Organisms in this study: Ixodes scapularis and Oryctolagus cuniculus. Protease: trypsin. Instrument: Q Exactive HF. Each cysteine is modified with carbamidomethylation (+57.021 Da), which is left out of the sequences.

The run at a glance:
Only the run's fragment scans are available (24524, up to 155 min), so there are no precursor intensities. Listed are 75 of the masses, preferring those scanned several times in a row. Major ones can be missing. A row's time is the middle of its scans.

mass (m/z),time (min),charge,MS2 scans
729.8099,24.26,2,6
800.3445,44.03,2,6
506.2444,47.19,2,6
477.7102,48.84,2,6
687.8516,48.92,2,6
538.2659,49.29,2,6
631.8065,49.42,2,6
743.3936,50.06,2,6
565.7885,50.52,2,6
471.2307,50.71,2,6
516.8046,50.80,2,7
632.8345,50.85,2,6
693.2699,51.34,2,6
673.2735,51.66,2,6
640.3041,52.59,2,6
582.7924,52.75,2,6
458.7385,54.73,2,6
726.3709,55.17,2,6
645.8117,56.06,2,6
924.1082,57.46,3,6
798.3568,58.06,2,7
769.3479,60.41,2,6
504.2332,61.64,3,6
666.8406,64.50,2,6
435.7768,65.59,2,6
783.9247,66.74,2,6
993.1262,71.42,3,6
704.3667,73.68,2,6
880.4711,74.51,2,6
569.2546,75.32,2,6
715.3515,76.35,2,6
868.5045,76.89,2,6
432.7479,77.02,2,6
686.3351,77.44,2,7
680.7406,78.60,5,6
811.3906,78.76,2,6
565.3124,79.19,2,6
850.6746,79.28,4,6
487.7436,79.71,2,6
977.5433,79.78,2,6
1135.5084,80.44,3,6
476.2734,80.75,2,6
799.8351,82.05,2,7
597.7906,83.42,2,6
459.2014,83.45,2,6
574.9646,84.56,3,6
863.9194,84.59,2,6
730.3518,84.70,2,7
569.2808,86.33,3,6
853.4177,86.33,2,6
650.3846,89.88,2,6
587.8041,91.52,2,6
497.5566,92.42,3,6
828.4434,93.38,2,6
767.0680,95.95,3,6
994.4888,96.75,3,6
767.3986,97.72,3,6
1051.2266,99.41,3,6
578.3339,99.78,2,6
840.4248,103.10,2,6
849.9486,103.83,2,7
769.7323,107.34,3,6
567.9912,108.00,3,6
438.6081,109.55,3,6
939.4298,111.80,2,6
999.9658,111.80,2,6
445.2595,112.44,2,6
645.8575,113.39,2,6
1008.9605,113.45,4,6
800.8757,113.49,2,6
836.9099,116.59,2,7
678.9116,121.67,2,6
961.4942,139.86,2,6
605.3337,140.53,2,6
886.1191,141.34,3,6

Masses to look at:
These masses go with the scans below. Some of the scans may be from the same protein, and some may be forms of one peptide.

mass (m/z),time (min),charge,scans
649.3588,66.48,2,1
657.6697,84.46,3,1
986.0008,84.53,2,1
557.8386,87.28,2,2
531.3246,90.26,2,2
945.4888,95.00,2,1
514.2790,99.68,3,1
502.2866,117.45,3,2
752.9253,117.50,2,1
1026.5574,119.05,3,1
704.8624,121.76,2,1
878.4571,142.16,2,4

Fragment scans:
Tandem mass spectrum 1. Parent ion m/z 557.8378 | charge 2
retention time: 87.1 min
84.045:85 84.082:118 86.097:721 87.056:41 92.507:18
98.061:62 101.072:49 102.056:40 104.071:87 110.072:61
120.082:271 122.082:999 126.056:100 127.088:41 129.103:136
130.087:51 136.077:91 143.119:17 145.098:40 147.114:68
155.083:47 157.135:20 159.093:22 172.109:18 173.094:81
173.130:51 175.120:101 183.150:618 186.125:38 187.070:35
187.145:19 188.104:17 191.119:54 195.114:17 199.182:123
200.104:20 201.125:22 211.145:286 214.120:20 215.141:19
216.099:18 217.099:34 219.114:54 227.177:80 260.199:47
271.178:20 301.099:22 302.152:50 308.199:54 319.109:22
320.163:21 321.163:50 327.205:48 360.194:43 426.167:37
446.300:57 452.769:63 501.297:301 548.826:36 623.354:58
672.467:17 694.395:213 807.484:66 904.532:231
Best match: LPPIAATIYR
Assignment confidence: 99%
Protein: Citrate synthase (A0A4D5RPP7)
Peak assignments: y_1 = 175.12; y_5 = 623.35; y_6 = 694.40; y_7 = 807.48; y_8 = 904.53; y_8^2 = 452.77; y_9^2 = 501.30; b_2 = 211.15; b_3 = 308.20; a_2 = 183.15; int. AT-28 = 145.10; int. AT-18 = 155.08; int. AT = 173.09; int. TI-28 = 187.15; int. PP = 195.11; int. TI = 215.14; imm. L/I = 86.10; imm. Y = 136.08

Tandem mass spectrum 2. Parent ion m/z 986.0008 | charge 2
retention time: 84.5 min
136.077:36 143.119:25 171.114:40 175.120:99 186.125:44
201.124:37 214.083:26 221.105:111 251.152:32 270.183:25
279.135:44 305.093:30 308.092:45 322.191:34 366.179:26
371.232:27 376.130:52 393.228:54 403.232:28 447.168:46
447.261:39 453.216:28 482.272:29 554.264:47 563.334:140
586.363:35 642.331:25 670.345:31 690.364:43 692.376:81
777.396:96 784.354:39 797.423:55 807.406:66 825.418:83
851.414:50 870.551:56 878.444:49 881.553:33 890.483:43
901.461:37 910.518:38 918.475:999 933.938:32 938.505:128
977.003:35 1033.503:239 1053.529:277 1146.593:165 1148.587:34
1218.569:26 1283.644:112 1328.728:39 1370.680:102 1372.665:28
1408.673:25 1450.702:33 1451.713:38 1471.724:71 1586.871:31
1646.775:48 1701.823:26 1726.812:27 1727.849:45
Best match: GLVTETSHLDPEEGIAFR
Assignment confidence: 99%
Protein: Citrate synthase (A0A4D5RPP7)
Peak assignments: y_1 = 175.12; y_2 = 322.19; y_3 = 393.23; y_5 = 563.33; y_6 = 692.38; y_8 = 918.48; y_9 = 1033.50; y_10 = 1146.59; y_11 = 1283.64; y_11^2 = 642.33; y_12 = 1370.68; y_13 = 1471.72; y_15 = 1701.82; y_15^2 = 851.41; b_2 = 171.11; b_3 = 270.18; b_4 = 371.23; b_8 = 825.42; b_9 = 938.51; b_10 = 1053.53; b_13 = 1408.67; b_7-18 = 670.35; b_8-18 = 807.41; a_2 = 143.12; a_8 = 797.42; p-18^2 = 977.00; int. VT = 201.12; int. HL = 251.15; int. HLD = 366.18; int. SHLD = 453.22

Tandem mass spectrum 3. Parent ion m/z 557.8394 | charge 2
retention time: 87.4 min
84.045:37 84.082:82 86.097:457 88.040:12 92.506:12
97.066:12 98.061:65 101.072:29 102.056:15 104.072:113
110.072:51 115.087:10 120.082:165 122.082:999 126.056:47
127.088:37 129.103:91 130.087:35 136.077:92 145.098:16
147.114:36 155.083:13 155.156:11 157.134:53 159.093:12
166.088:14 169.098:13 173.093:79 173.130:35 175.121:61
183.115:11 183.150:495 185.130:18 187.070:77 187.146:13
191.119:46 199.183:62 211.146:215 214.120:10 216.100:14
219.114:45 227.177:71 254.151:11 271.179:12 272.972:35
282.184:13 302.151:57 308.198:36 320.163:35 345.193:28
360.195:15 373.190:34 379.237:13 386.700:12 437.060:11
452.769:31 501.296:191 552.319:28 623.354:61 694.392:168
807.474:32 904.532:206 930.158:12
The same precursor as scan 1 and at about the same time. Shared peaks include that scan's b_3, y_1, y_5, y_6, y_7, y_8, y_8^2 and y_9^2.
Best match: LPPIAATIYR
Assignment confidence: 99%
Protein: Citrate synthase (A0A4D5RPP7)
Peak assignments: y_1 = 175.12; y_4 = 552.32; y_5 = 623.35; y_6 = 694.39; y_7 = 807.47; y_8 = 904.53; y_8^2 = 452.77; y_9^2 = 501.30; b_2 = 211.15; b_3 = 308.20; a_2 = 183.15; int. AT-28 = 145.10; int. AT-18 = 155.08; int. IA-28 = 157.13; int. AT = 173.09; int. IA = 185.13; int. PIA = 282.18; int. PPIA = 379.24; imm. L/I = 86.10; imm. Y = 136.08

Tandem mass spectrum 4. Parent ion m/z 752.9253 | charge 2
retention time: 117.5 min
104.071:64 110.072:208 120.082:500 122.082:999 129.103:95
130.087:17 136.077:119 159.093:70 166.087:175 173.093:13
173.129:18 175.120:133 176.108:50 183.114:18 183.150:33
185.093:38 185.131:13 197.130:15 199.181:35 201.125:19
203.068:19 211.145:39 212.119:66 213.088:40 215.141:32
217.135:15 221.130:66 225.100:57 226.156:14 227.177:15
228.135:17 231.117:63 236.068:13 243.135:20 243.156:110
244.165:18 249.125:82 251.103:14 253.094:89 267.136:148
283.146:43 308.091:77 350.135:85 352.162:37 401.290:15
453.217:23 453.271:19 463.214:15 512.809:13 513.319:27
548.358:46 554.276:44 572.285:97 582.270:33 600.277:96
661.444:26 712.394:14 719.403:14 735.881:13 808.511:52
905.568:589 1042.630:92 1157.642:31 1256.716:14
Best match: FTVDHPFLFLIR
Assignment confidence: 99%
Protein: Serpin 2, putative (8053088, B7PKZ6)
Peak assignments: y_1 = 175.12; y_3 = 401.29; y_4 = 548.36; y_5 = 661.44; y_6 = 808.51; y_7 = 905.57; y_8 = 1042.63; y_9 = 1157.64; y_10 = 1256.72; b_2 = 249.13; b_4 = 463.21; b_5 = 600.28; b_2-18 = 231.12; b_5-18 = 582.27; a_2 = 221.13; a_5 = 572.29; int. TV-28 = 173.13; int. TV-18 = 183.11; int. LI-28 = 199.18; int. TV = 201.13; int. DH-28 = 225.10; int. LI = 227.18; int. DH = 253.09; int. VDH = 352.16; imm. H = 110.07; imm. F = 120.08

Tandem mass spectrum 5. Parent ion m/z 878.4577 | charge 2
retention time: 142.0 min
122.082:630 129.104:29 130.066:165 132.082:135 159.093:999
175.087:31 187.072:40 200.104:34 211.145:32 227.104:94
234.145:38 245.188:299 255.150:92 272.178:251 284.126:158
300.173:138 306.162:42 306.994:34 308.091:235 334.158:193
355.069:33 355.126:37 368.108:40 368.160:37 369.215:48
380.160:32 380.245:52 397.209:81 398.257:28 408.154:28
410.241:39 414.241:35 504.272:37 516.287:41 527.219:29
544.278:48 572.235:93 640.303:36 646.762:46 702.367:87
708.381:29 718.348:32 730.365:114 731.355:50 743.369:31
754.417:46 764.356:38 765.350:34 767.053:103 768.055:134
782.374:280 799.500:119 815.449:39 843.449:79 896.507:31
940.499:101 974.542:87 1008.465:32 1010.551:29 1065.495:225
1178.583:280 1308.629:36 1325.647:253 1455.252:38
Best match: AQGGEEPLPEGLFWLL
Assignment confidence: 99%
Protein: Citrate synthase (A0A4D5RPP7)
Peak assignments: y_2 = 245.19; y_8 = 974.54; b_2 = 200.10; b_6 = 572.24; b_8 = 782.37; b_10 = 1008.47; b_11 = 1065.50; b_12 = 1178.58; b_13 = 1325.65; b_8-18 = 764.36; b_8-17 = 765.35; b_13-17 = 1308.63; int. PEG = 284.13; int. LPEG = 397.21; int. PEGLF = 544.28; int. PEGLFW = 730.37; imm. W = 159.09

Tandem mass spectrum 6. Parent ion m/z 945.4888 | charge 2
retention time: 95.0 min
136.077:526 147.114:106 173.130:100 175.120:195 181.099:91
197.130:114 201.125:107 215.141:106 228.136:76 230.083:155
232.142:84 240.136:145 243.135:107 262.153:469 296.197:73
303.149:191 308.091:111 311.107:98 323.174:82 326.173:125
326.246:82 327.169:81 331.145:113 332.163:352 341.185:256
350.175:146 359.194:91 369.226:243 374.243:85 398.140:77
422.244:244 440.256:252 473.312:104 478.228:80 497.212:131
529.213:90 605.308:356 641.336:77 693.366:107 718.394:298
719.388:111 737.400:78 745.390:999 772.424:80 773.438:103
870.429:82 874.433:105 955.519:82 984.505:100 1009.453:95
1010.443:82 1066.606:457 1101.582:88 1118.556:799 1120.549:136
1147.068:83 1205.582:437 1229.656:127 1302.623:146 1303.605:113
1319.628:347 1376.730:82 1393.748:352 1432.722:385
Best match: GSLTVLNSPFEPGLTDSR
Assignment confidence: 99%
Protein: Putative low-density lipoprotein receptor-related protein 1b (A0A4D5RU09)
Peak assignments: y_1 = 175.12; y_2 = 262.15; y_4 = 478.23; y_7 = 745.39; y_8 = 874.43; y_10 = 1118.56; y_11 = 1205.58; y_12 = 1319.63; y_13 = 1432.72; b_4 = 359.19; b_8 = 772.42; b_3-18 = 240.14; b_4-18 = 341.19; b_5-18 = 440.26; int. SPF = 332.16; int. PFEPGL = 641.34

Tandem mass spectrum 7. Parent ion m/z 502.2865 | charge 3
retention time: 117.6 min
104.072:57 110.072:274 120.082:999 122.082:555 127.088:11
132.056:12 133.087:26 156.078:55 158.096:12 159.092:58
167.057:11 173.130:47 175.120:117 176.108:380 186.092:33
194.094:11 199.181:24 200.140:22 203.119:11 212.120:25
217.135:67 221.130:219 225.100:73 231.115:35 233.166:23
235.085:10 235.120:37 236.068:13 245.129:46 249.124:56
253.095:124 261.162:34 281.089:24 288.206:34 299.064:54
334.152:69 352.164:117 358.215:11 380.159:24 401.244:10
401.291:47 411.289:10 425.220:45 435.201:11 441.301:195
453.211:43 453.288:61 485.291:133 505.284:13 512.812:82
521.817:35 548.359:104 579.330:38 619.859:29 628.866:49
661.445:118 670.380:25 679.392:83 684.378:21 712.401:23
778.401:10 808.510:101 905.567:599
Same neutral mass as scan 4, in a different charge state and at about the same time. Shared peaks include scan 4's b_2, y_1, y_3, y_4, y_5, y_6 and y_7.
Best match: FTVDHPFLFLIR
Assignment confidence: 99%
Protein: Serpin 2, putative (8053088, B7PKZ6)
Peak assignments: y_1 = 175.12; y_2 = 288.21; y_3 = 401.29; y_4 = 548.36; y_5 = 661.45; y_6 = 808.51; y_7 = 905.57; y_7^2 = 453.29; y_8^2 = 521.82; y_9^2 = 579.33; y_10^2 = 628.87; y_11^2 = 679.39; b_2 = 249.12; y_1-17 = 158.10; y_10-18^2 = 619.86; y_11-18^2 = 670.38; b_2-18 = 231.12; a_2 = 221.13; int. PF-28 = 217.14; int. DH-28 = 225.10; int. FL-28 = 233.17; int. HP = 235.12; int. PF = 245.13; int. DH = 253.10; int. FL = 261.16; int. VDH = 352.16; int. PFL = 358.22; int. TVDH = 453.21; int. PFLF = 505.28; imm. H = 110.07; imm. F = 120.08

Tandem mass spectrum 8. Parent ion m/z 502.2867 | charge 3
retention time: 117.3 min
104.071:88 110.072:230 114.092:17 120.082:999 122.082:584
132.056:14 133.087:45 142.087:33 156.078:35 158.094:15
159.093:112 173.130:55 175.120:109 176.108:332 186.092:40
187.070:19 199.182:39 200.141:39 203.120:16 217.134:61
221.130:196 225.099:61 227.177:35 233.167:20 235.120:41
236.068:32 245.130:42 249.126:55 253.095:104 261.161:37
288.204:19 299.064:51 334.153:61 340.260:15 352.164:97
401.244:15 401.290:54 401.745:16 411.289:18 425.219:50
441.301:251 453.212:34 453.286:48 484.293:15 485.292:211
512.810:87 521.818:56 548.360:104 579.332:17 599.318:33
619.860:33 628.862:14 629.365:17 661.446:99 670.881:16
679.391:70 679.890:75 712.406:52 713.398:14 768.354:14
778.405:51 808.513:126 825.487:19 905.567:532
Same precursor as scan 7 and at about the same time. The peaks in common include scan 7's y_5, y_6, y_7, y_7^2, y_8^2, y_9^2, y_10^2 and y_11^2.
Best match: FTVDHPFLFLIR
Assignment confidence: 99%
Protein: Serpin 2, putative (8053088, B7PKZ6)
Peak assignments: y_1 = 175.12; y_2 = 288.20; y_3 = 401.29; y_4 = 548.36; y_5 = 661.45; y_6 = 808.51; y_7 = 905.57; y_7^2 = 453.29; y_8^2 = 521.82; y_9^2 = 579.33; y_10^2 = 628.86; y_11^2 = 679.39; b_2 = 249.13; y_1-17 = 158.09; y_10-18^2 = 619.86; y_11-17^2 = 670.88; a_2 = 221.13; int. LI-28 = 199.18; int. PF-28 = 217.13; int. DH-28 = 225.10; int. LI = 227.18; int. FL-28 = 233.17; int. HP = 235.12; int. PF = 245.13; int. DH = 253.10; int. FL = 261.16; int. VDH = 352.16; int. TVDH = 453.21; imm. H = 110.07; imm. F = 120.08; y_10^2 M+1 = 629.37; y_11^2 M+1 = 679.89
Probable co-eluting peptide: ETWFLLLDSHLK [z=3] - y_4 = 484.29; y_5 = 599.32; y_6 = 712.41; y_7 = 825.49

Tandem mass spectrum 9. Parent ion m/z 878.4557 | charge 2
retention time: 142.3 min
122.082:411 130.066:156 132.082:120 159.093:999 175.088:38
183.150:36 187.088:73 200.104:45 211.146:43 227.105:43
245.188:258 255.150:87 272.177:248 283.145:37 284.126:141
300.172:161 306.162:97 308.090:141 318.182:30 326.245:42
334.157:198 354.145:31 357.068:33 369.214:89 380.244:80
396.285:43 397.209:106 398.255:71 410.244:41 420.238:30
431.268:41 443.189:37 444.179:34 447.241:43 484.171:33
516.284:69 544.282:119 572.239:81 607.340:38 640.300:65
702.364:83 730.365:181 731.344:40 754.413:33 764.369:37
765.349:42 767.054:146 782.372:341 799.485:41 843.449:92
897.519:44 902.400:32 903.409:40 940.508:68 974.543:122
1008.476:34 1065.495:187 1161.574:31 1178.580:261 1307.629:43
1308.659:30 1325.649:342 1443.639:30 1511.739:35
The same precursor as scan 5 and at about the same time. Shared peaks include that scan's b_6, b_8, b_10, b_11, b_12, b_13, y_2 and y_8.
Best match: AQGGEEPLPEGLFWLL
Assignment confidence: 99%
Protein: Citrate synthase (A0A4D5RPP7)
Peak assignments: y_2 = 245.19; y_3 = 431.27; y_8 = 974.54; b_2 = 200.10; b_5 = 443.19; b_6 = 572.24; b_8 = 782.37; b_10 = 1008.48; b_11 = 1065.50; b_12 = 1178.58; b_13 = 1325.65; b_14 = 1511.74; b_8-18 = 764.37; b_8-17 = 765.35; b_12-17 = 1161.57; b_13-18 = 1307.63; int. PL-28 = 183.15; int. PL = 211.15; int. EP = 227.11; int. WL-28 = 272.18; int. PEG = 284.13; int. WL = 300.17; int. FW-28 = 306.16; int. GLF = 318.18; int. FW = 334.16; int. LPEG = 397.21; int. LFW = 447.24; int. PEGLF = 544.28; int. PEGLFW = 730.37; imm. W = 159.09

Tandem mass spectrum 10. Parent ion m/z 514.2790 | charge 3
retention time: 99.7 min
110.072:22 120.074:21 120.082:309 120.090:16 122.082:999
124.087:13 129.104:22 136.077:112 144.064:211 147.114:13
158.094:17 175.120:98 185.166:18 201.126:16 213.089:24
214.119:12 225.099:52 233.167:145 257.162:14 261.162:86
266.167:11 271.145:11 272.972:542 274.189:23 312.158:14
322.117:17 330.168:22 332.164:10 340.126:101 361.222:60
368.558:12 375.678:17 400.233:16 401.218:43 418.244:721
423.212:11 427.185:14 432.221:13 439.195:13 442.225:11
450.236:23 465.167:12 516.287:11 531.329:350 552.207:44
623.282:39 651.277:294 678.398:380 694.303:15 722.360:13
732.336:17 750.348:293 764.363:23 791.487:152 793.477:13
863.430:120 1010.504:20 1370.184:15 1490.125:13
Best match: SHDPDVVLFLGSVR
Assignment confidence: 99%
Protein: Serpin 2, putative (8053088, B7PKZ6)
Peak assignments: y_1 = 175.12; y_2 = 274.19; y_3 = 361.22; y_4 = 418.24; y_5 = 531.33; y_5^2 = 266.17; y_6 = 678.40; y_7 = 791.49; b_2 = 225.10; b_3 = 340.13; b_5 = 552.21; b_6 = 651.28; b_7 = 750.35; b_7^2 = 375.68; b_8 = 863.43; b_8^2 = 432.22; b_9 = 1010.50; y_1-17 = 158.09; y_2-17 = 257.16; y_4-18 = 400.23; y_4-17 = 401.22; b_3-18 = 322.12; b_7-18 = 732.34; b_8-18^2 = 423.21; a_6 = 623.28; int. DP = 213.09; int. LF-28 = 233.17; int. LF = 261.16; int. PDV = 312.16; int. DPDV = 427.19; imm. H = 110.07; imm. F = 120.08

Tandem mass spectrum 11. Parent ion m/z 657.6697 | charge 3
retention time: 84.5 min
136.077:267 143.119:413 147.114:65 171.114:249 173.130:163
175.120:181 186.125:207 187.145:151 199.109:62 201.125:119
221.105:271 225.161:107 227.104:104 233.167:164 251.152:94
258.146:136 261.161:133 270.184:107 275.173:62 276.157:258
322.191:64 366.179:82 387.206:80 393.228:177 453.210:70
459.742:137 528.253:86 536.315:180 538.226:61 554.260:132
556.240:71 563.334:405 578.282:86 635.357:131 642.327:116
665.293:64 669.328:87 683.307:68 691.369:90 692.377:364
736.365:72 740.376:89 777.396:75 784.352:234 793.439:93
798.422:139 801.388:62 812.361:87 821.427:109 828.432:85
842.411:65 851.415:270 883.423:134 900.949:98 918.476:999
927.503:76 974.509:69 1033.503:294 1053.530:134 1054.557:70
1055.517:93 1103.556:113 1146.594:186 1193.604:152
Same neutral mass as scan 2, at another charge and at about the same time. Shared peaks include that scan's y_3, y_5, y_6, y_8, y_9, y_10, y_11^2 and y_15^2.
Best match: GLVTETSHLDPEEGIAFR
Assignment confidence: 99%
Protein: Citrate synthase (A0A4D5RPP7)
Peak assignments: y_1 = 175.12; y_2 = 322.19; y_3 = 393.23; y_5 = 563.33; y_6 = 692.38; y_7 = 821.43; y_8 = 918.48; y_8^2 = 459.74; y_9 = 1033.50; y_10 = 1146.59; y_11^2 = 642.33; y_13^2 = 736.37; y_15^2 = 851.42; y_16^2 = 900.95; b_2 = 171.11; b_3 = 270.18; b_10 = 1053.53; y_15-18^2 = 842.41; a_2 = 143.12; int. VT-28 = 173.13; int. PE-28 = 199.11; int. VT = 201.13; int. PE = 227.10; int. HL = 251.15; int. HLD = 366.18; int. SHLD = 453.21

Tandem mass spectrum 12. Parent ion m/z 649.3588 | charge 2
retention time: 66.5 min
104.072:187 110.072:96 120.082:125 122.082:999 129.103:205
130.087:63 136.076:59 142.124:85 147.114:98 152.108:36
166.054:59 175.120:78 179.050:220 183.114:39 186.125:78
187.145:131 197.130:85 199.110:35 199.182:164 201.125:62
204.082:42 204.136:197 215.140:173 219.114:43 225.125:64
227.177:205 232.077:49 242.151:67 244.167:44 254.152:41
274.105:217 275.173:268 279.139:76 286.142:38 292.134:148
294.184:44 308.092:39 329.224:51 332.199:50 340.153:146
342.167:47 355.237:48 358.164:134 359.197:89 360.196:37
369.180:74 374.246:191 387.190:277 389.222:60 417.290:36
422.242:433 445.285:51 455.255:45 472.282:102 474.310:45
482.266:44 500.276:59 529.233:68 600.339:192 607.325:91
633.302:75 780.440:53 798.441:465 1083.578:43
Best match: LTGDIPTPEQVK
Assignment confidence: 99%
Protein: Citrate synthase (A0A4D5RPP7)
Peak assignments: y_1 = 147.11; y_3 = 374.25; y_5 = 600.34; y_7 = 798.44; y_10 = 1083.58; b_2 = 215.14; b_4 = 387.19; b_5 = 500.28; y_1-18 = 129.10; y_1-17 = 130.09; b_2-18 = 197.13; b_3-18 = 254.15; b_4-18 = 369.18; b_5-18 = 482.27; a_2 = 187.15; a_3 = 244.17; a_4 = 359.20; a_5 = 472.28; int. TGD = 274.11; int. GDI = 286.14

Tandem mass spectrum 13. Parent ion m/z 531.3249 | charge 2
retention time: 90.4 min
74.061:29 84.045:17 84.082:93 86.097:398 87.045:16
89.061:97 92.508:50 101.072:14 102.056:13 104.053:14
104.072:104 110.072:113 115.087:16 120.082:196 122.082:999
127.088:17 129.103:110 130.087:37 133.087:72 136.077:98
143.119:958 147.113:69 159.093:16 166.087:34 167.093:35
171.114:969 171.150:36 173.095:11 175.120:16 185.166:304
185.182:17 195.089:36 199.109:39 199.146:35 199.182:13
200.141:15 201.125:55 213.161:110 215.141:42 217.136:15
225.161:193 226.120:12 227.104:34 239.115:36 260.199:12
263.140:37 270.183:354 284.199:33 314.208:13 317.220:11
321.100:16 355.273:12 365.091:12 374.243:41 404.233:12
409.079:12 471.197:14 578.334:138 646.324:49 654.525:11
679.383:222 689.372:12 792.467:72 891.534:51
Best match: AVVLTGFGGLK
Assignment confidence: 99%
Protein: Putative vesicle amine transport protein isoform x1 (A0A4D5RL55)
Peak assignments: y_1 = 147.11; y_2 = 260.20; y_3 = 317.22; y_4 = 374.24; y_6 = 578.33; y_7 = 679.38; y_8 = 792.47; y_9 = 891.53; b_2 = 171.11; b_3 = 270.18; y_1-18 = 129.10; y_1-17 = 130.09; a_2 = 143.12; int. VV-28 = 171.15; int. VL-28 = 185.17; int. VV = 199.15; int. VL = 213.16; int. LT = 215.14; int. VLT = 314.21; imm. T = 74.06; imm. K-17 = 84.08; imm. L/I = 86.10; imm. F = 120.08

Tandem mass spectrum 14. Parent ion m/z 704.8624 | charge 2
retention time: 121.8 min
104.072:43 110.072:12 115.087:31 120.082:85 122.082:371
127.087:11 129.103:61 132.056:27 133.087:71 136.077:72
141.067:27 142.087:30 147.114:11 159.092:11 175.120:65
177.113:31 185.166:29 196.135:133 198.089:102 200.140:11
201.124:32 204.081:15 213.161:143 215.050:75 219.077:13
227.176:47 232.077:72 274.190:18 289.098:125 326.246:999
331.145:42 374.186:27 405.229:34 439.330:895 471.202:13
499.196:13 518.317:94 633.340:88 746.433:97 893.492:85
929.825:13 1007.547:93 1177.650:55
Best match: ACGLNFLDLMVR
Assignment confidence: 98%
Protein: Putative vesicle amine transport protein isoform x1 (A0A4D5RL55)
Peak assignments: y_1 = 175.12; y_2 = 274.19; y_3 = 405.23; y_4 = 518.32; y_5 = 633.34; y_6 = 746.43; y_7 = 893.49; y_8 = 1007.55; y_10 = 1177.65; b_2 = 232.08; b_3 = 289.10; b_5-17 = 499.20; a_2 = 204.08; int. CGL = 331.15; imm. F = 120.08

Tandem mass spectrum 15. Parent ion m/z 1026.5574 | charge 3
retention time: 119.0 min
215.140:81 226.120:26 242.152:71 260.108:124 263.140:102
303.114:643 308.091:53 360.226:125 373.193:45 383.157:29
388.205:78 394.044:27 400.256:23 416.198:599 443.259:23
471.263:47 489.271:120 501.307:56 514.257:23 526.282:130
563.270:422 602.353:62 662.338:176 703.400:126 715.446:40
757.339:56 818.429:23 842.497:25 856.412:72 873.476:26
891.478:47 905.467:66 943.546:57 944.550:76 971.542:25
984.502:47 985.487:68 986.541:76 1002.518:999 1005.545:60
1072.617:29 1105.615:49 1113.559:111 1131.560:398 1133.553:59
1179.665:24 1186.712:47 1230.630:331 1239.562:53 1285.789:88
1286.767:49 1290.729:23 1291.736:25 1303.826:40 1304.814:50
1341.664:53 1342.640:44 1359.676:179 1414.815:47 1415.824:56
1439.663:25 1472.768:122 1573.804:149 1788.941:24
Best match: (carb)-MQIFVKTLTGKTITLEVEPSDTIENVK
Assignment confidence: 90%
Protein: Ubiquitin-ribosomal protein eL40 fusion protein (UBA52, P0DXC2, Oryctolagus cuniculus) (or a close relative)
Peak assignments: y_3 = 360.23; y_4 = 489.27; y_5 = 602.35; y_6 = 703.40; y_7 = 818.43; y_8 = 905.47; y_9 = 1002.52; y_10 = 1131.56; y_11 = 1230.63; y_12 = 1359.68; y_13 = 1472.77; y_14 = 1573.80; b_2 = 303.11; b_3 = 416.20; b_4 = 563.27; b_5 = 662.34; b_7 = 891.48; b_9 = 1105.62; b_11 = 1290.73; y_4-18 = 471.26; y_9-18 = 984.50; y_9-17 = 985.49; y_10-18 = 1113.56; y_12-18 = 1341.66; y_12-17 = 1342.64; b_7-18 = 873.48; a_3 = 388.21; int. TL = 215.14; int. QI = 242.15; int. LTGK = 400.26; int. PSDTI = 514.26; b_11 M+1 = 1291.74

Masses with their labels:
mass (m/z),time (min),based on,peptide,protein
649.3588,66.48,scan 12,LTGDIPTPEQVK,Citrate synthase (A0A4D5RPP7)
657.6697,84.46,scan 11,GLVTETSHLDPEEGIAFR,Citrate synthase (A0A4D5RPP7)
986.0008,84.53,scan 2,GLVTETSHLDPEEGIAFR,Citrate synthase (A0A4D5RPP7)
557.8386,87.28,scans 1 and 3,LPPIAATIYR,Citrate synthase (A0A4D5RPP7)
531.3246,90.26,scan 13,AVVLTGFGGLK,Putative vesicle amine transport protein isoform x1 (A0A4D5RL55)
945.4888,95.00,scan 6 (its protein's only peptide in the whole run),GSLTVLNSPFEPGLTDSR,Putative low-density lipoprotein receptor-related protein 1b (A0A4D5RU09) (rests on one peptide)
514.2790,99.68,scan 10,SHDPDVVLFLGSVR,"Serpin 2, putative (B7PKZ6)"
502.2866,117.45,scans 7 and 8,FTVDHPFLFLIR,"Serpin 2, putative (B7PKZ6)"
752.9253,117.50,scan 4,FTVDHPFLFLIR,"Serpin 2, putative (B7PKZ6)"
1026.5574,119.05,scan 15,(carb)-MQIFVKTLTGKTITLEVEPSDTIENVK,UBA52 (or a close relative)
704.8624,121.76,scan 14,ACGLNFLDLMVR,Putative vesicle amine transport protein isoform x1 (A0A4D5RL55)
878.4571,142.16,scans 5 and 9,AQGGEEPLPEGLFWLL,Citrate synthase (A0A4D5RPP7)

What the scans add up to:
- Scans 1, 2, 3, 5, 9, 11 and 12: 4 peptides of Citrate synthase (A0A4D5RPP7). These scans cover residues 121-138, 152-179 and 253-262 of its 508 residues.
- Scans 4, 7, 8 and 10: 2 peptides of Serpin 2, putative (8053088, B7PKZ6). These scans cover residues 348-373 of its 375 residues.
- Scans 13 and 14: 2 peptides of Putative vesicle amine transport protein isoform x1 (A0A4D5RL55). These scans cover residues 61-71 and 94-105 of its 444 residues.